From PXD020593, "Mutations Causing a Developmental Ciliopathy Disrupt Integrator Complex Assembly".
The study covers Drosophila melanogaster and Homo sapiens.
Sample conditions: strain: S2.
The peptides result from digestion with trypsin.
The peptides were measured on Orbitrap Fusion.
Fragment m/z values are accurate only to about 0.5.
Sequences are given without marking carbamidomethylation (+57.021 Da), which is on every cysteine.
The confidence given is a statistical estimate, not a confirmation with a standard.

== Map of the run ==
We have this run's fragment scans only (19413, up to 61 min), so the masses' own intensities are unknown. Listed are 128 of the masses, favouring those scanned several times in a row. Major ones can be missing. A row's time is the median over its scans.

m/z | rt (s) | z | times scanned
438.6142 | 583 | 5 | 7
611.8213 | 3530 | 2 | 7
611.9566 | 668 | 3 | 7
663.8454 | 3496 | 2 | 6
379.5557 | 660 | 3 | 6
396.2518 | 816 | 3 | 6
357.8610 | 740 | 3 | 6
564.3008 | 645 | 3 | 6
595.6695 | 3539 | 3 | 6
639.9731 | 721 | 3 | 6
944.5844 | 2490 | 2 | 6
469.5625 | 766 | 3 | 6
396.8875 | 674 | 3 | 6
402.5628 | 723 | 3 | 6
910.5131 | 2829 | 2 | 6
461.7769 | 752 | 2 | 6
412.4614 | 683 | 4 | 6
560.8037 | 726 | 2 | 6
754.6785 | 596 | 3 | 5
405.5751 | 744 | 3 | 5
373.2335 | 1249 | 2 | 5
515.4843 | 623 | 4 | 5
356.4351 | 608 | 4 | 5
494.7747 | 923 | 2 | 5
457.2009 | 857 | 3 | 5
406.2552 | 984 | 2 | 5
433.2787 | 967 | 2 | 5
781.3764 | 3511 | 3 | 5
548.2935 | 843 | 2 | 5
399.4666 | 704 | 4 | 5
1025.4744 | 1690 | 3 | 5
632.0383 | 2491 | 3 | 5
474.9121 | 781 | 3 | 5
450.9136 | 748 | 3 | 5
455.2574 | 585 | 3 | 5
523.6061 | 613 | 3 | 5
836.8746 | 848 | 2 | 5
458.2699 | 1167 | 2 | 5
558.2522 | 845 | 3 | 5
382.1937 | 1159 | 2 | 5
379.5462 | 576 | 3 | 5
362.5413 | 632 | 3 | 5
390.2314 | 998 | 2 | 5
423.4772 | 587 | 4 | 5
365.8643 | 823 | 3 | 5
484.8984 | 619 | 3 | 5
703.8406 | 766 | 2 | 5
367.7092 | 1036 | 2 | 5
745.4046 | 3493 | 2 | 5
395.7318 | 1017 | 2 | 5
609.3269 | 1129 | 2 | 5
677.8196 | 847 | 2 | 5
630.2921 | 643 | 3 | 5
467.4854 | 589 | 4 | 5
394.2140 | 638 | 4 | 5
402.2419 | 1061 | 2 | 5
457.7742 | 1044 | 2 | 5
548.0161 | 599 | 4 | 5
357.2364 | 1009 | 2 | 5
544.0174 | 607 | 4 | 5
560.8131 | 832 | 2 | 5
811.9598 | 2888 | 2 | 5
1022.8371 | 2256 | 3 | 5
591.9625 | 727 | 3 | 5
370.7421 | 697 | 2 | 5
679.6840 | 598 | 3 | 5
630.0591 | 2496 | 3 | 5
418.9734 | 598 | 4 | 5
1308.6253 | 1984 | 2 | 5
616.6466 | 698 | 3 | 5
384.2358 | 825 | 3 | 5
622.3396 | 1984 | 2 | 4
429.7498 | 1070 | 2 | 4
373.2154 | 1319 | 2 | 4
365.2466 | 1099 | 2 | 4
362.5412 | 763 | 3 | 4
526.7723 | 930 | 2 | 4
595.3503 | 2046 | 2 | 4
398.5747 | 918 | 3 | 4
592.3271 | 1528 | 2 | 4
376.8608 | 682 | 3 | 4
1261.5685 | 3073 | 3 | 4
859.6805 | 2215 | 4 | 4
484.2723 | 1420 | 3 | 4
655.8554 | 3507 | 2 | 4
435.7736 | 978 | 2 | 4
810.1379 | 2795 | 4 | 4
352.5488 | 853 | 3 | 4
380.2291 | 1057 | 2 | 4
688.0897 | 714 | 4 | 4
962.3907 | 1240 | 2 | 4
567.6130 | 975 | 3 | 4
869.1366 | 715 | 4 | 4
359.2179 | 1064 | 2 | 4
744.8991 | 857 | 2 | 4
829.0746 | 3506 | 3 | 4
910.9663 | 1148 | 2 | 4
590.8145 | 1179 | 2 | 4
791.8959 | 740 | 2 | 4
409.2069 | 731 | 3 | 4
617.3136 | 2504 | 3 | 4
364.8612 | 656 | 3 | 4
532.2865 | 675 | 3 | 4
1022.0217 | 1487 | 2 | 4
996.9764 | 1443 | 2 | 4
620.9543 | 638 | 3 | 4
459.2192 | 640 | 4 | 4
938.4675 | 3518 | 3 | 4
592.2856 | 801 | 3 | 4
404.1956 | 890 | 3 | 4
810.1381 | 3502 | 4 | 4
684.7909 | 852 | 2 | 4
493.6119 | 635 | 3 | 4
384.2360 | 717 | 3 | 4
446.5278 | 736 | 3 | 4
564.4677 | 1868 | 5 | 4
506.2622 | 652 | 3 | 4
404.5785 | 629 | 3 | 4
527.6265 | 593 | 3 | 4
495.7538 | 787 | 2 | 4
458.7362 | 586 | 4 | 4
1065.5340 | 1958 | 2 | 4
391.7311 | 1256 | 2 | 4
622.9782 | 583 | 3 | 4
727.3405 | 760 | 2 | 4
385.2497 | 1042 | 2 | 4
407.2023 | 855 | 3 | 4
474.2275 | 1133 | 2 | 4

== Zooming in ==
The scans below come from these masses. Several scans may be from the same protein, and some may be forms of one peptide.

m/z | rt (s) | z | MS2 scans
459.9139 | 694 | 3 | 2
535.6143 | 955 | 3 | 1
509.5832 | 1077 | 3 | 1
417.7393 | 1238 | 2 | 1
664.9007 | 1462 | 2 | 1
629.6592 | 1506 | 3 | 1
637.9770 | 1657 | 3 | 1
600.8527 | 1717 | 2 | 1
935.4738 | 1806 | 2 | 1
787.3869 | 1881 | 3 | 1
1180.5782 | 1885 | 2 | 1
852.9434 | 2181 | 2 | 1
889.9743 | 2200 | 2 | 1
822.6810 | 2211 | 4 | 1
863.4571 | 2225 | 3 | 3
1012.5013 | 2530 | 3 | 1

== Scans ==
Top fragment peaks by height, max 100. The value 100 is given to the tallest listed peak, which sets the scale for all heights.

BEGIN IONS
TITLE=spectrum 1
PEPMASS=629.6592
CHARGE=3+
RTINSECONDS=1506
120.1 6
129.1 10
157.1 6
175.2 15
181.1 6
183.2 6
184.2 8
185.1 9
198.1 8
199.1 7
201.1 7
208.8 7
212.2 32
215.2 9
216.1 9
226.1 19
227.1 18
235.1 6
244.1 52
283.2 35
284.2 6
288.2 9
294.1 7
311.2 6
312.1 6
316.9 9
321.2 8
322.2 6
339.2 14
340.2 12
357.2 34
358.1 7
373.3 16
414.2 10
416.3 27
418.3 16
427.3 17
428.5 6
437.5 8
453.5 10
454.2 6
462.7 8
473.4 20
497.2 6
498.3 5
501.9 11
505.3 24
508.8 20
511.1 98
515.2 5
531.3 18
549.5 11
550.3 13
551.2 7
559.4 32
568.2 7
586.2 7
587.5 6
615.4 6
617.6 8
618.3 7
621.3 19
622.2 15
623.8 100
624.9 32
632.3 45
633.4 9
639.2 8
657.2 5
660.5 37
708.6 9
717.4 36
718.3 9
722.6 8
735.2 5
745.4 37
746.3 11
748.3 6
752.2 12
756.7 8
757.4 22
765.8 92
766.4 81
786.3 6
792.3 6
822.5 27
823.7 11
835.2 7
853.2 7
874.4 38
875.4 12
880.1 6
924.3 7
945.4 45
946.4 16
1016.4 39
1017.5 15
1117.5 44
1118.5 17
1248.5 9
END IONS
Likeliest peptide: QDLPNAMTAAELTDKLR
Confidence: near certain, 99%
Source protein: ADP ribosylation factor 4 (Arf4, P40945)
Annotated peaks:
157.1: y1-H2O
175.2: y1
244.1: b2
288.2: y2
316.9: y5 2+
357.2: b3
358.1: b3 13C
373.3: y6 2+ or y10 3+
416.3: y3
427.3: b8-H2O 2+
454.2: b4
462.7: b9-H2O 2+
473.4: y8 2+
508.8: y9 2+
511.1: y14 3+
531.3: y4
550.3: b5-H2O or y10-H2O 2+
559.4: y10 2+
568.2: b5
621.3: b6-H2O
623.8: p-H2O 3+
632.3: y5
633.4: y5 13C
639.2: b6
660.5: y12 2+
717.4: y13 2+
745.4: y6
746.3: y6 13C
752.2: b7-H2O
765.8: y14 2+
822.5: y15 2+
874.4: y7
875.4: y7 13C
880.1: y16 2+
945.4: y8
946.4: y8 13C
1016.4: y9
1017.5: y9 13C
1117.5: y10
1118.5: y10 13C
1248.5: y11

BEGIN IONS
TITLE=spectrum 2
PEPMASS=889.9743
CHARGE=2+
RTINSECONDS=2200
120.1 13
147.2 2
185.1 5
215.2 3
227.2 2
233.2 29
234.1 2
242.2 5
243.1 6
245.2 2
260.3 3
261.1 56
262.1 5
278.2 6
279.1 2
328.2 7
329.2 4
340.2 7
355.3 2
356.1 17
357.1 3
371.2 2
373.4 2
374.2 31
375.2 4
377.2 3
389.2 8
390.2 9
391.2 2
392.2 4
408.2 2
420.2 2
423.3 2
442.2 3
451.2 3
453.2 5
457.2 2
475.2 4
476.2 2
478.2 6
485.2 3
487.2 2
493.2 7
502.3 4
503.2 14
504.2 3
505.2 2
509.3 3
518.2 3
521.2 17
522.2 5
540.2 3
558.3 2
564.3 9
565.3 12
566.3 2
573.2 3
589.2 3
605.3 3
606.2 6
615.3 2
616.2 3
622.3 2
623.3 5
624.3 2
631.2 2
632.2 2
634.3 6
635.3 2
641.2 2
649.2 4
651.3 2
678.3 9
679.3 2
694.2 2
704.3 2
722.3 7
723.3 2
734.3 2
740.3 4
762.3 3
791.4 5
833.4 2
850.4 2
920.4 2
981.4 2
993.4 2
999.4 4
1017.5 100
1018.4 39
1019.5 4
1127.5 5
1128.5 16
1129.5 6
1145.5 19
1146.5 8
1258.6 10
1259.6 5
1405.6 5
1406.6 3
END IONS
Likeliest peptide: EMIFLQPEILSTVMK
Confidence: near certain, 99%
Source protein: Integrator complex subunit 1 (IntS1, Q9W1C5)
Annotated peaks:
120.1: imm(F)
147.2: y1
233.2: a2
243.1: b2-H2O
261.1: b2
278.2: y2
356.1: b3-H2O
374.2: b3
375.2: b3 13C
377.2: y3
478.2: y4
493.2: a4
503.2: b4-H2O
509.3: y9 2+
521.2: b4
522.2: b4 13C
564.3: y10-H2O 2+
565.3: y5
566.3: y5 13C
573.2: y10 2+
606.2: a5
616.2: b5-H2O
634.3: b5
635.3: b5 13C
678.3: y6
679.3: y6 13C
734.3: a6
762.3: b6
791.4: y7
920.4: y8
999.4: y9-H2O
1017.5: y9
1018.4: y9 13C
1127.5: y10-H2O
1128.5: y10-NH3
1129.5: y10-NH3 13C
1145.5: y10
1146.5: y10 13C
1258.6: y11
1259.6: y11 13C
1405.6: y12
1406.6: y12 13C

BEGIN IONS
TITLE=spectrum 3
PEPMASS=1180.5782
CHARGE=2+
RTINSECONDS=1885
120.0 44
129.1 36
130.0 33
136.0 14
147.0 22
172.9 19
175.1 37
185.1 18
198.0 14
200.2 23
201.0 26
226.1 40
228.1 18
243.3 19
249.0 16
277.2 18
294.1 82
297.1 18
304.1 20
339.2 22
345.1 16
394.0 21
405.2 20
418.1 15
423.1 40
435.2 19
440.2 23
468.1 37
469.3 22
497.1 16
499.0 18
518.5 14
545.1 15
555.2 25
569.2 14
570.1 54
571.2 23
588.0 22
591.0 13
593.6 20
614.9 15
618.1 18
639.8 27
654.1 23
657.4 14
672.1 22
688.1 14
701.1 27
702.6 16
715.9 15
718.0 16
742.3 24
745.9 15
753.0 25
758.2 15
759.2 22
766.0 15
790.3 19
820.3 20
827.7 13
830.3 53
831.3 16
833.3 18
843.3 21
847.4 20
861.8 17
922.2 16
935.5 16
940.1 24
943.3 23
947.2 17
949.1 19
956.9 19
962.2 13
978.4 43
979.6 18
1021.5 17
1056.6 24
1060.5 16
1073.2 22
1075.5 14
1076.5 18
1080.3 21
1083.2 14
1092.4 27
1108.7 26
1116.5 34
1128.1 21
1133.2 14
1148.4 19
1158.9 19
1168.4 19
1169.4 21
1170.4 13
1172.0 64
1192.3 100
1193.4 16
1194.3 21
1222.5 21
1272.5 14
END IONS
Likeliest peptide: TFLSEREDLTPQIEMFEFK
Confidence: near certain, 99%
Source protein: Integrator complex subunit 1 (IntS1, Q9W1C5)
Annotated peaks:
120.0: imm(F)
129.1: y1-H2O
147.0: y1
249.0: b2
294.1: y2
405.2: y3-H2O
423.1: y3
570.1: y4
571.2: y4 13C
830.3: y6
831.3: y6 13C
943.3: y7
978.4: b8
1056.6: y17 2+
1168.4: y9

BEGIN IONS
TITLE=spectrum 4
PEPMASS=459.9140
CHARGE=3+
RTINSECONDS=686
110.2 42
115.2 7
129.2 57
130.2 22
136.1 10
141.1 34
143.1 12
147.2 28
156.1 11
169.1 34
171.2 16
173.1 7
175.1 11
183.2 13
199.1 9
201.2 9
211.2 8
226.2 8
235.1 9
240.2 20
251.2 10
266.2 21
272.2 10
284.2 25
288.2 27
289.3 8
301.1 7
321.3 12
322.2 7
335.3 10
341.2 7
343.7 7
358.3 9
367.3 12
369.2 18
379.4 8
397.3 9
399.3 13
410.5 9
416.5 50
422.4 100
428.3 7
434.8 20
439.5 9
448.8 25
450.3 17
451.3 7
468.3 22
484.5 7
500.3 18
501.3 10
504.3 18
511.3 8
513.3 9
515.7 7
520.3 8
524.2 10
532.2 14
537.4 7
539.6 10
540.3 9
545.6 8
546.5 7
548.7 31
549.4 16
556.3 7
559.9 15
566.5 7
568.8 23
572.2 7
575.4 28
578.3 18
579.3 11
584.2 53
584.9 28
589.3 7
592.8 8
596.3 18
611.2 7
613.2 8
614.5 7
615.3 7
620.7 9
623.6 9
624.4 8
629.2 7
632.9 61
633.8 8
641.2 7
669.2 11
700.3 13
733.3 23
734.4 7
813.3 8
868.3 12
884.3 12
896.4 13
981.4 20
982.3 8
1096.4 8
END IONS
Likeliest peptide: IPAAEYHQALHK
Confidence: near certain, 99%
Source protein: Integrator complex subunit 1 (IntS1, Q9W1C5)
Annotated peaks:
110.2: imm(H)
129.2: y1-H2O
136.1: imm(Y)
147.2: y1
183.2: a2
211.2: b2
266.2: y2-H2O
284.2: y2
367.3: y6 2+
397.3: y3
422.4: y11 3+
448.8: y7 2+
450.3: y4-H2O
468.3: y4
513.3: y8 2+
548.7: y9 2+
578.3: y5-H2O
584.2: y10 2+
596.3: y5
632.9: y11 2+
733.3: y6
734.4: y6 13C
896.4: y7
981.4: b9
982.3: b9 13C
1096.4: y9

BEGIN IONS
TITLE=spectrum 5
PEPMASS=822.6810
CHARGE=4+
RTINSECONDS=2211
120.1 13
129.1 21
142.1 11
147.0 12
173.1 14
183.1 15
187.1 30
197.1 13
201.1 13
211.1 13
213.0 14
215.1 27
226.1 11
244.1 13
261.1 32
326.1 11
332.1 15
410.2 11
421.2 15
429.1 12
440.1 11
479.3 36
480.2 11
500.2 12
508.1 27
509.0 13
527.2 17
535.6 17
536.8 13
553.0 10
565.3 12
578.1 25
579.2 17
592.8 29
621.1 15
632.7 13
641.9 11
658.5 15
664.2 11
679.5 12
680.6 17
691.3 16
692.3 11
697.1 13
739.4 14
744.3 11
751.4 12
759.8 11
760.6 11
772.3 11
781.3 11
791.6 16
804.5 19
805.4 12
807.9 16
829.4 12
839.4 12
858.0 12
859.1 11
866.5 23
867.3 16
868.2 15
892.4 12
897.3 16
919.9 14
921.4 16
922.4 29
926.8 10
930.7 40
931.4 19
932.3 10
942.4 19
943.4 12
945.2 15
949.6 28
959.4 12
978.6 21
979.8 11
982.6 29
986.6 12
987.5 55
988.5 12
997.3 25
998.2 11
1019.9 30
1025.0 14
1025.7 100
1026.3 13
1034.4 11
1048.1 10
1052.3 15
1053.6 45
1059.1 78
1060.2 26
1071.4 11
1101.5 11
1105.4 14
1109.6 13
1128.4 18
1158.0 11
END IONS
Likeliest peptide: ITEAERELQNMLQEDELRDAVLLVFANK
Confidence: near certain, 99%
Source protein: ADP ribosylation factor 4 (Arf4, P40945)
Annotated peaks:
120.1: imm(F)
129.1: y1-H2O
147.0: y1
197.1: b2-H2O
215.1: b2
244.1: y2-NH3
261.1: y2
332.1: y3
479.3: y4
480.2: y4 13C
592.8: b10 2+
658.5: b11 2+ or y17 3+
804.5: y7
805.4: y7 13C
829.4: b7
866.5: y15 2+ or b22 3+
930.7: y16 2+
942.4: b8
943.4: b8 13C
987.5: y17 2+
1025.7: y26 3+
1059.1: y27 3+
1109.6: y19 2+

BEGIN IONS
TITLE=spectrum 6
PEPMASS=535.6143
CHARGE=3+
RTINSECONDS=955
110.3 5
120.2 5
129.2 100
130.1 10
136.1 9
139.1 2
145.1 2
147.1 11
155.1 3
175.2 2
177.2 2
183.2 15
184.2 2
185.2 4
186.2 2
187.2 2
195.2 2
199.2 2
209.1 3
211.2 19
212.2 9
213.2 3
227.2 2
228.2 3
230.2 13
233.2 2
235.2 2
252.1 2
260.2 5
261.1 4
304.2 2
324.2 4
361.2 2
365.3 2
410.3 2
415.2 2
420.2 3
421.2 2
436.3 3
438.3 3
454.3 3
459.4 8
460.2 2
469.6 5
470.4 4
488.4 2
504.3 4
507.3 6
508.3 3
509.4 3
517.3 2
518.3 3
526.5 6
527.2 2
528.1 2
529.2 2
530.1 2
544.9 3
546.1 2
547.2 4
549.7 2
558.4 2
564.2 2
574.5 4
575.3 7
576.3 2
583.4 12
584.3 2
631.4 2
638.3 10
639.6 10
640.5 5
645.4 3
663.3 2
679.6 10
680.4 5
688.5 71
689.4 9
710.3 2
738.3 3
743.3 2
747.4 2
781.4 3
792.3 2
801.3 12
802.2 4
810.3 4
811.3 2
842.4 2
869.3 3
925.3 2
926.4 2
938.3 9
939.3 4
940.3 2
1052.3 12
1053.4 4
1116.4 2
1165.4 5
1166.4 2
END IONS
Likeliest peptide: TKPLINHYMSCLK
Confidence: near certain, 99%
Source protein: Integrator complex subunit 1 (IntS1, Q9W1C5)
Annotated peaks:
129.2: y1-H2O
136.1: imm(Y)
147.1: y1
230.2: b2
260.2: y2
420.2: y3
507.3: y4
508.3: y4 13C
549.7: b9 2+
583.4: y9 2+
638.3: y5
639.6: y10 2+
679.6: y11-H2O 2+ or y11-NH3 2+
688.5: y11 2+
801.3: y6
802.2: y6 13C
938.3: y7
939.3: y7 13C
1052.3: y8
1053.4: y8 13C
1165.4: y9
1166.4: y9 13C

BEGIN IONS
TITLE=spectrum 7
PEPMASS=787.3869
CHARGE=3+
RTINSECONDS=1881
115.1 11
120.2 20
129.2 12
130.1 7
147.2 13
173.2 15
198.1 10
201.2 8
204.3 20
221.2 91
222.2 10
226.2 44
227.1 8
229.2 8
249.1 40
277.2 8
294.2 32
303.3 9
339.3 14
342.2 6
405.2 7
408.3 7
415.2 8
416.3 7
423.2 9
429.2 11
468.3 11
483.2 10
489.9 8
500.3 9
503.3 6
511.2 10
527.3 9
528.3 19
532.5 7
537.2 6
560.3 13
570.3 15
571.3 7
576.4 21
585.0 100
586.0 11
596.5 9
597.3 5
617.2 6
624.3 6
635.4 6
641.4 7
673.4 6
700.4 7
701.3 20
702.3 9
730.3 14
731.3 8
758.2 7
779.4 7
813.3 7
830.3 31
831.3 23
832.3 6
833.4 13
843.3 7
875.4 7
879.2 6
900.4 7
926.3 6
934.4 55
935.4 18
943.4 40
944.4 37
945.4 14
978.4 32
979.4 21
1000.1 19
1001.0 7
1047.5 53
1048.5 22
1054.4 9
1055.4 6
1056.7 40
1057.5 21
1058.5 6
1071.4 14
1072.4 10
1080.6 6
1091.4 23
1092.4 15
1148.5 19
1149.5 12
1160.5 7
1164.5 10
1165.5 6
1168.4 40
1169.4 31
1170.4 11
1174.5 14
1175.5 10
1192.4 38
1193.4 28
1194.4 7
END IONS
Same neutral mass as scan 3, at another charge and at about the same time. Recurring here: scan 3's y1, y2, y3, y4, y6, y7, y9 and y17 2+.
Likeliest peptide: TFLSEREDLTPQIEMFEFK
Confidence: near certain, 99%
Source protein: Integrator complex subunit 1 (IntS1, Q9W1C5)
Annotated peaks:
147.2: y1
221.2: a2
249.1: b2
294.2: y2
405.2: y3-H2O
423.2: y3
489.9: b8 2+
537.2: b9-H2O 2+
560.3: b5-H2O
570.3: y4
571.3: y4 13C
585.0: y9 2+
635.4: y10 2+
700.4: b12-H2O 2+
701.3: y5
702.3: y5 13C
813.3: y6-NH3
830.3: y6
926.3: y7-NH3
943.4: y7
978.4: b8
979.4: b8 13C
1000.1: y16 2+
1056.7: y17 2+
1071.4: y8
1072.4: y8 13C
1091.4: b9
1092.4: b9 13C
1168.4: y9
1169.4: y9 13C
1174.5: b10-H2O
1175.5: b10-H2O 13C
1192.4: b10
1193.4: b10 13C

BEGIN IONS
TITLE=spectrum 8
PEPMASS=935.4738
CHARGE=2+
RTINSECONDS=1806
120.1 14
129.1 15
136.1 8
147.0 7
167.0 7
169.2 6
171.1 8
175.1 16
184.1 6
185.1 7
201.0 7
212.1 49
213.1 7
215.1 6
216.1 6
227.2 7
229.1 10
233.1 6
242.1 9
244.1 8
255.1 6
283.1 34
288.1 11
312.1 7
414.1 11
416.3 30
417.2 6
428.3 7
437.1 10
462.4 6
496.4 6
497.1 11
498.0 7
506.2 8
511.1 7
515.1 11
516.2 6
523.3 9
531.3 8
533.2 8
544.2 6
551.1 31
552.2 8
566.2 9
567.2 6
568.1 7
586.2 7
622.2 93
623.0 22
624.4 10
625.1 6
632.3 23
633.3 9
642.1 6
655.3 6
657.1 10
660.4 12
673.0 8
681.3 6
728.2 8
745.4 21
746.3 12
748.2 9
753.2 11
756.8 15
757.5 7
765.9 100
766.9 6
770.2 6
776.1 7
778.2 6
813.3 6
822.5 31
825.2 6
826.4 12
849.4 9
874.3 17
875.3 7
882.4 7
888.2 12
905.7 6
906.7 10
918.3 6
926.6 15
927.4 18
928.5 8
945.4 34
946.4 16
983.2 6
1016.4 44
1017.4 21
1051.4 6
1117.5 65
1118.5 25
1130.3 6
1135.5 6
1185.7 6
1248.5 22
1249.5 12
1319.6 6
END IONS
Against scan 1, the neutral mass is about 17.02 Da lighter. Shared peaks include that scan's y7, y8, y9, y10, y11, y12 2+, y14 2+ and y15 2+. Shifted by that mass: that scan's b4 to 437.1, b5 to 551.1, b6 to 622.2.
Likeliest peptide: (-17.03)-QDLPNAMTAAELTDKLR
Confidence: near certain, 99%
Source protein: ADP ribosylation factor 4 (Arf4, P40945)
Annotated peaks:
175.1: y1
288.1: y2
312.1: a3
416.3: y3
417.2: y3 13C
437.1: b4
531.3: y4
533.2: b5-H2O
551.1: b5
552.2: b5 13C
622.2: b6
623.0: b6 13C
632.3: y5
633.3: y5 13C
660.4: y12 2+
728.2: y6-NH3
745.4: y6
746.3: y6 13C
753.2: b7
756.8: y14-H2O 2+
765.9: y14 2+
822.5: y15 2+
874.3: y7
875.3: y7 13C
926.6: p-H2O 2+
945.4: y8
946.4: y8 13C
1016.4: y9
1017.4: y9 13C
1117.5: y10
1118.5: y10 13C
1248.5: y11
1249.5: y11 13C
1319.6: y12

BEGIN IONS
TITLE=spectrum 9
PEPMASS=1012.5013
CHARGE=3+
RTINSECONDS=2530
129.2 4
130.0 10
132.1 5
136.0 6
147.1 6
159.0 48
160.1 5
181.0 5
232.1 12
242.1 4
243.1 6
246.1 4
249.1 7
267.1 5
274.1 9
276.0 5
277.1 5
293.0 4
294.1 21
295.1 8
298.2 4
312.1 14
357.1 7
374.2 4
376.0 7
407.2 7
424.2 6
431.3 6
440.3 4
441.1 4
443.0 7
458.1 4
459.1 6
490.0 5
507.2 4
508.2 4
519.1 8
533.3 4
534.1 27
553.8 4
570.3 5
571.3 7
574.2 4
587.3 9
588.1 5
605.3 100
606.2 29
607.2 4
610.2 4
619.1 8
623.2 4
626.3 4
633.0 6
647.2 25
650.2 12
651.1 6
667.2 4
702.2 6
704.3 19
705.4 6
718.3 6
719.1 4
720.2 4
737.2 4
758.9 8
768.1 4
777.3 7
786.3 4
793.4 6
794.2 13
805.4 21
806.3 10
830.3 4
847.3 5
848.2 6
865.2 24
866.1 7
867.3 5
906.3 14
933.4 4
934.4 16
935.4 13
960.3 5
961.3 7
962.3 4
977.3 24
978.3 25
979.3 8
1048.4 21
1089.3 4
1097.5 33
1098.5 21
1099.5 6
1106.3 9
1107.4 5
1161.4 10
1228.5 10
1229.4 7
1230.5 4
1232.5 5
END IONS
Likeliest peptide: LYNQMSQIQLDTVSWMYETVPTLFK
Confidence: near certain, 99%
Source protein: Integrator complex subunit 1 (IntS1, Q9W1C5)
Annotated peaks:
130.0: y1-NH3
136.0: imm(Y)
147.1: y1
159.0: imm(W)
249.1: a2
276.0: y2-H2O
294.1: y2
407.2: y3
508.2: y4
519.1: b4
587.3: y5-H2O
605.3: y5
606.2: y5 13C
650.2: b5
651.1: b5 13C
704.3: y6
705.4: y6 13C
718.3: b12 2+
737.2: b6
758.9: b13-H2O 2+
805.4: y7
806.3: y7 13C
847.3: b7-H2O
865.2: b7
866.1: b7 13C
934.4: y8
960.3: b8-H2O
978.3: b8
979.3: b8 13C
1097.5: y9
1098.5: y9 13C
1106.3: b9
1107.4: b9 13C
1228.5: y10
1229.4: y10 13C

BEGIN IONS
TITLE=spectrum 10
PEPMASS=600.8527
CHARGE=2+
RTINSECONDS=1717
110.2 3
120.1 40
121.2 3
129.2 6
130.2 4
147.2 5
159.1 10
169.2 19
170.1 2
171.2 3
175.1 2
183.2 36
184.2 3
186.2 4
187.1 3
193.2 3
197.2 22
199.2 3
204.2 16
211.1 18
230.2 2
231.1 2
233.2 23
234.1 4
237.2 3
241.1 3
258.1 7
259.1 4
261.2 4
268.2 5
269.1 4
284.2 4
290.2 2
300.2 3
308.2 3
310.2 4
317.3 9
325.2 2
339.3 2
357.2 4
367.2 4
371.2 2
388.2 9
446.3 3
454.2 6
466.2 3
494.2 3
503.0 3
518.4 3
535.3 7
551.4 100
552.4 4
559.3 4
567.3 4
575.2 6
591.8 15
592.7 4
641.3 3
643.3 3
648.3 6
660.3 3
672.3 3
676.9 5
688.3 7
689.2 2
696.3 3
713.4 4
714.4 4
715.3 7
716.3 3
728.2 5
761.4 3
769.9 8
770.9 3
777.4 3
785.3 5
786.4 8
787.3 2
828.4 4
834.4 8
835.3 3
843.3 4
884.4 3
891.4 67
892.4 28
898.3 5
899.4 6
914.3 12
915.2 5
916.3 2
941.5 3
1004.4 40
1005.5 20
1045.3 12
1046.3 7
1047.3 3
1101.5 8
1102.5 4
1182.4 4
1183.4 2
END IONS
Likeliest peptide: VPLGGELFALGK
Confidence: near certain, 99%
Source protein: Integrator complex subunit 1 (IntS1, Q9W1C5)
Annotated peaks:
120.1: imm(F)
147.2: y1
169.2: a2
197.2: b2
204.2: y2
300.2: y3-NH3
310.2: b3
317.3: y3
367.2: b4
371.2: y4-NH3
388.2: y4
551.4: y11 2+
591.8: p-H2O 2+
777.4: y7
834.4: y8
835.3: y8 13C
884.4: b9
891.4: y9
892.4: y9 13C
1004.4: y10
1005.5: y10 13C
1101.5: y11
1102.5: y11 13C

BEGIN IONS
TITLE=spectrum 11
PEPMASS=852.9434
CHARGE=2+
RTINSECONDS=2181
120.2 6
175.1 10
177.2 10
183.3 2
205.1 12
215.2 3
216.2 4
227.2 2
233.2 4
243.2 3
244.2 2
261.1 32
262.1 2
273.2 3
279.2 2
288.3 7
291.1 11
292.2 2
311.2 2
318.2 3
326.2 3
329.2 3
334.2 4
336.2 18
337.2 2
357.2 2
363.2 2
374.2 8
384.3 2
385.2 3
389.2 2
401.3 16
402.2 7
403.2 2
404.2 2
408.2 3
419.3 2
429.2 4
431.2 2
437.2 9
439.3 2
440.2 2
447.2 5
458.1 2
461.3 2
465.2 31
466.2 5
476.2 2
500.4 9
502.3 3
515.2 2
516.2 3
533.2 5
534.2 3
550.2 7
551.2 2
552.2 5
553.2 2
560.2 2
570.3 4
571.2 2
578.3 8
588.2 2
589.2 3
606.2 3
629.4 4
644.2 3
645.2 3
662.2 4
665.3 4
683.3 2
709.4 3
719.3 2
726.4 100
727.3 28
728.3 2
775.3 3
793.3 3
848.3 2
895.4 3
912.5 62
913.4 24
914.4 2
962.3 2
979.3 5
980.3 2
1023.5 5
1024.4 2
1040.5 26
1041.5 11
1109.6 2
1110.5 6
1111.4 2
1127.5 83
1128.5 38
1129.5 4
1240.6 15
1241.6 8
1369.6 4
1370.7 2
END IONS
Likeliest peptide: GFMEISQWPEVLLR
Confidence: near certain, 99%
Source protein: Integrator complex subunit 1 (IntS1, Q9W1C5)
Annotated peaks:
120.2: imm(F)
175.1: y1
177.2: a2
205.1: b2
288.3: y2
318.2: b3-H2O
336.2: b3
384.3: y3-NH3
401.3: y3
437.2: a4
447.2: b4-H2O
465.2: b4
466.2: b4 13C
500.4: y4
550.2: a5
560.2: b5-H2O
578.3: b5
629.4: y5
665.3: b6
726.4: y6
727.3: y6 13C
775.3: b7-H2O
793.3: b7
895.4: y7-NH3
912.5: y7
913.4: y7 13C
1040.5: y8
1041.5: y8 13C
1109.6: y9-H2O
1127.5: y9
1128.5: y9 13C
1240.6: y10
1241.6: y10 13C

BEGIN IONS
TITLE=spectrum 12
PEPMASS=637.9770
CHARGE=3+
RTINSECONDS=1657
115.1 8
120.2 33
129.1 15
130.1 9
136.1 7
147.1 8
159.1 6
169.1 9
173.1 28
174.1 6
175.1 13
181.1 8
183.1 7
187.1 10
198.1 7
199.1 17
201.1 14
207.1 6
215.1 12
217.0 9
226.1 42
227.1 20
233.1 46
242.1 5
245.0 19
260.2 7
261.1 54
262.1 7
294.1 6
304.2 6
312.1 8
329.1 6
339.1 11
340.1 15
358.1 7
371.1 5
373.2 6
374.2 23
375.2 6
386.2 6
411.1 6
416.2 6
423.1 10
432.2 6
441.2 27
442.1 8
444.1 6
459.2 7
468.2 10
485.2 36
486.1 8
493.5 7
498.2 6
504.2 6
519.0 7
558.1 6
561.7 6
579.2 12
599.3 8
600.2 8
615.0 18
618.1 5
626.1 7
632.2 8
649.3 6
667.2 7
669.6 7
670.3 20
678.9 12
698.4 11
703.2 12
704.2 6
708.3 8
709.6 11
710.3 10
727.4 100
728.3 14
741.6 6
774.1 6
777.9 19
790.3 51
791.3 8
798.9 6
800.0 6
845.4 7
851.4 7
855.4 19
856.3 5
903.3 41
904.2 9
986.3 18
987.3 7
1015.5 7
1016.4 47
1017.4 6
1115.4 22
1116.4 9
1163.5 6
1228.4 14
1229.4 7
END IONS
Likeliest peptide: EDLTPQIEMFEFKER
Confidence: near certain, 99%
Source protein: Integrator complex subunit 1 (IntS1, Q9W1C5)
Annotated peaks:
120.2: imm(F)
175.1: y1
217.0: a2 or y3 2+
245.0: b2
304.2: y2
340.1: b3-H2O
358.1: b3
432.2: y3
441.2: b4-H2O
442.1: b4-H2O 13C
459.2: b4
485.2: y11 3+
493.5: y7 2+
558.1: y8 2+
579.2: y4
615.0: y9 2+
678.9: y10 2+
708.3: y5
727.4: y11 2+
777.9: y12 2+
855.4: y6
856.3: y6 13C
986.3: y7
987.3: y7 13C
1115.4: y8
1116.4: y8 13C
1228.4: y9
1229.4: y9 13C

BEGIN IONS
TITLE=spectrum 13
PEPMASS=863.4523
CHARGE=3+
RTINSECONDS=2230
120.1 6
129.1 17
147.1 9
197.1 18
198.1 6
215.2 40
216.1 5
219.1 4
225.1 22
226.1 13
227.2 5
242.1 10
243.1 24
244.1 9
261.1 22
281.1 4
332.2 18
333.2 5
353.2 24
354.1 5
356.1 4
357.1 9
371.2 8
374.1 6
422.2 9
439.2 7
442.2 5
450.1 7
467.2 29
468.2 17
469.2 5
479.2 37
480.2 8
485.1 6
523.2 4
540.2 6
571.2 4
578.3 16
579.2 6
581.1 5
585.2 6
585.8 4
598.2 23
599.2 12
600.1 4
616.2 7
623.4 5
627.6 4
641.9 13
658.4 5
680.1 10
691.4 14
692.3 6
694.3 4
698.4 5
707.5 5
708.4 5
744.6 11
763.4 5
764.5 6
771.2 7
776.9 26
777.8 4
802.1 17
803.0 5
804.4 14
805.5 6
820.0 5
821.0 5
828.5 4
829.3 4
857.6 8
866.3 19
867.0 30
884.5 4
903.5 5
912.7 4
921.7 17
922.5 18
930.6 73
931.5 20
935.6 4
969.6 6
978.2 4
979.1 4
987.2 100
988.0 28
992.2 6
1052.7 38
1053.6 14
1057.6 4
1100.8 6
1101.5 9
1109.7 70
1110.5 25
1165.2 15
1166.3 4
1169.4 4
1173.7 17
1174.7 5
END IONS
Against scan 5, this peptide measures about 699.36 Da lighter. Recurring here: scan 5's y1, y2, y3, y4, y7, y16 2+, y17 2+ and y19 2+.
Likeliest peptide: ELQNMLQEDELRDAVLLVFANK
Confidence: near certain, 99%
Source protein: ADP ribosylation factor 4 (Arf4, P40945)
Annotated peaks:
120.1: imm(F)
129.1: y1-H2O
147.1: y1
215.2: a2
225.1: b2-H2O
243.1: b2 or y2-H2O
261.1: y2
332.2: y3
353.2: b3-H2O
371.2: b3
467.2: b4-H2O
479.2: y4
480.2: y4 13C
485.1: b4
578.3: y5
579.2: y5 13C
598.2: b5-H2O
599.2: b5-H2O 13C
616.2: b5
623.4: y11 2+
680.1: y12 2+
691.4: y6
692.3: y6 13C
744.6: y13 2+
802.1: y14 2+
804.4: y7
805.5: y7 13C
866.3: y15 2+
903.5: y8
921.7: y16-H2O 2+
930.6: y16 2+
987.2: y17 2+
1052.7: y18 2+
1101.5: b9
1109.7: y19 2+
1173.7: y20 2+

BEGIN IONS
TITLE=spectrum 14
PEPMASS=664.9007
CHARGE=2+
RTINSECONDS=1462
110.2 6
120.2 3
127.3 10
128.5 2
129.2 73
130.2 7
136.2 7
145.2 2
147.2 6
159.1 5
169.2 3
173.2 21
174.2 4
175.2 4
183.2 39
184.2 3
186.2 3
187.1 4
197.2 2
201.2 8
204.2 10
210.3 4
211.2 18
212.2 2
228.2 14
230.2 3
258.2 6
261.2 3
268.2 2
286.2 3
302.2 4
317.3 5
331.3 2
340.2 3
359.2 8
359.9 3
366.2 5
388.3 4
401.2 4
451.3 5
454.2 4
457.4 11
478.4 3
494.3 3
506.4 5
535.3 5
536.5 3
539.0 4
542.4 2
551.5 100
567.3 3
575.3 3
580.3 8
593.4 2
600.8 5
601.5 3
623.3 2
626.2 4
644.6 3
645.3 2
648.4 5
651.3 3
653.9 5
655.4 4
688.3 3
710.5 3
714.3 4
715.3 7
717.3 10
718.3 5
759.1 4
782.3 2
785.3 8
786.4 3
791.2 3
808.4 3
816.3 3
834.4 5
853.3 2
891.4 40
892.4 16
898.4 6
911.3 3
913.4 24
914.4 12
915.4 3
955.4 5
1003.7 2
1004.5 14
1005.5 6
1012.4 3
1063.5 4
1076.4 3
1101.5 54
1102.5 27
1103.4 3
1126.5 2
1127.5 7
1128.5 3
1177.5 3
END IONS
Against scan 10, this peptide measures about 128.10 Da heavier. Recurring here: that scan's y2, y3, y4, y8, y9, y10, y11 and y11 2+. Shifted by that mass: that scan's b9 to 1012.4 (b10 here).
Likeliest peptide: KVPLGGELFALGK
Confidence: near certain, 99%
Source protein: Integrator complex subunit 1 (IntS1, Q9W1C5)
Annotated peaks:
204.2: y2
211.2: b2-NH3
228.2: b2
317.3: y3
388.3: y4
551.5: y11 2+
648.4: y6
816.3: y8-H2O
834.4: y8
891.4: y9
892.4: y9 13C
913.4: a9
1004.5: y10
1005.5: y10 13C
1012.4: b10
1101.5: y11
1102.5: y11 13C

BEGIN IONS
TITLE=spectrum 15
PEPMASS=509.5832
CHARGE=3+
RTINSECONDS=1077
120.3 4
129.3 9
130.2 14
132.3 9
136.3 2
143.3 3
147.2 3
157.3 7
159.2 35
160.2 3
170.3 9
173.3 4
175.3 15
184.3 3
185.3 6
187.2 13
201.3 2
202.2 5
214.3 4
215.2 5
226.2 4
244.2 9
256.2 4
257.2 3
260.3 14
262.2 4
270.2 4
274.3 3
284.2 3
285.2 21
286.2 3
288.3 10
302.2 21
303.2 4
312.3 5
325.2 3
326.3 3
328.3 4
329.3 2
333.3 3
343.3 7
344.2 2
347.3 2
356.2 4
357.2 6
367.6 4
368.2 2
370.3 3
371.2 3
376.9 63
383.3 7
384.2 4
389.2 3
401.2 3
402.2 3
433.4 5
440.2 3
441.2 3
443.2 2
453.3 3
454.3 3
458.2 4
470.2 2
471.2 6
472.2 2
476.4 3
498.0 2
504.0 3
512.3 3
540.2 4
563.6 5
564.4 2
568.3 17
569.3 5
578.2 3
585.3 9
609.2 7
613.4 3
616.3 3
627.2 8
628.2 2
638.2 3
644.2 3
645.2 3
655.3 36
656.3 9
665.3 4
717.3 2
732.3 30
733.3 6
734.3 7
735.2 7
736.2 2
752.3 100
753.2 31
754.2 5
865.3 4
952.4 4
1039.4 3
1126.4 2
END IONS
Likeliest peptide: WDVSSSLPSGQAHR
Confidence: near certain, 99%
Source protein: Integrator complex subunit 1 (IntS1, Q9W1C5)
Annotated peaks:
159.2: imm(W)
175.3: y1
288.3: b5 2+
302.2: b2
312.3: y2
376.9: y7 2+
401.2: b3
568.3: y5
569.3: y5 13C
655.3: y6
656.3: y6 13C
752.3: y7
753.2: y7 13C

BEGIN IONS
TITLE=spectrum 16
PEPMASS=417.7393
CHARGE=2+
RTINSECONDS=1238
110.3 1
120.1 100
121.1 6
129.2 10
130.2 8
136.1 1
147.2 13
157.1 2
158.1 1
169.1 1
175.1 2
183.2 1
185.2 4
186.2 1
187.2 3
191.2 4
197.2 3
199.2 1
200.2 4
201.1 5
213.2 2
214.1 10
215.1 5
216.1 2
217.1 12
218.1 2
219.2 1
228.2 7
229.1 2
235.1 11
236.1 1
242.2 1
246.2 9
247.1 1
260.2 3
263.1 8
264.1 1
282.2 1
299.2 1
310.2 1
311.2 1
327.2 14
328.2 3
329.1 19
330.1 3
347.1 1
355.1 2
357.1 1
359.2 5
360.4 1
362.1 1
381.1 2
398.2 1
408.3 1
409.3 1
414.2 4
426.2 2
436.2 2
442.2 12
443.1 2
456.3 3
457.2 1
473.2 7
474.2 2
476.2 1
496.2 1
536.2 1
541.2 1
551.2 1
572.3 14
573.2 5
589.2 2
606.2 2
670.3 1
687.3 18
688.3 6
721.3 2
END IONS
Likeliest peptide: FDVNLVK
Confidence: near certain, 99%
Source protein: Integrator complex subunit 1 (IntS1, Q9W1C5)
Annotated peaks:
147.2: y1
228.2: y2-H2O
235.1: a2
246.2: y2
263.1: b2
359.2: y3
360.4: y3 13C
456.3: y4-NH3
457.2: y4-NH3 13C
473.2: y4
474.2: y4 13C
572.3: y5
573.2: y5 13C
687.3: y6
688.3: b6

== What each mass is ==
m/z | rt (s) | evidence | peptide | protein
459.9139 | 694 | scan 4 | IPAAEYHQALHK | IntS1
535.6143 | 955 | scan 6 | TKPLINHYMSCLK | IntS1
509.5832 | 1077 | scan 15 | WDVSSSLPSGQAHR | IntS1
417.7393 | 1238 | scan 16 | FDVNLVK | IntS1
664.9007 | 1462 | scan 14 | KVPLGGELFALGK | IntS1
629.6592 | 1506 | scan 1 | QDLPNAMTAAELTDKLR | Arf4
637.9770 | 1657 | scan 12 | EDLTPQIEMFEFKER | IntS1
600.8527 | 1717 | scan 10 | VPLGGELFALGK | IntS1
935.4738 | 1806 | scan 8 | (-17.03)-QDLPNAMTAAELTDKLR | Arf4
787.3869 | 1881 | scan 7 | TFLSEREDLTPQIEMFEFK | IntS1
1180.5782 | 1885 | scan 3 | TFLSEREDLTPQIEMFEFK | IntS1
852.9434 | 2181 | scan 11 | GFMEISQWPEVLLR | IntS1
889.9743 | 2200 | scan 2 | EMIFLQPEILSTVMK | IntS1
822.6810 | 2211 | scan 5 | ITEAERELQNMLQEDELRDAVLLVFANK | Arf4
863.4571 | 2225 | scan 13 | ELQNMLQEDELRDAVLLVFANK | Arf4
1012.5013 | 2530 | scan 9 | LYNQMSQIQLDTVSWMYETVPTLFK | IntS1

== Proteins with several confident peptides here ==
- Scans 1, 5, 8 and 13: 3 peptides of ADP ribosylation factor 4 (Arf4, P40945). These scans cover residues 100-144 of its 180 residues.
- Scans 2, 3, 4, 6, 7, 9, 10, 11, 12, 14, 15 and 16: 11 peptides of Integrator complex subunit 1 (IntS1, Q9W1C5). These scans cover residues 15-27, 190-203, 244-257, 393-420, 485-491, 495-515 and 558-594 of its 2053 residues.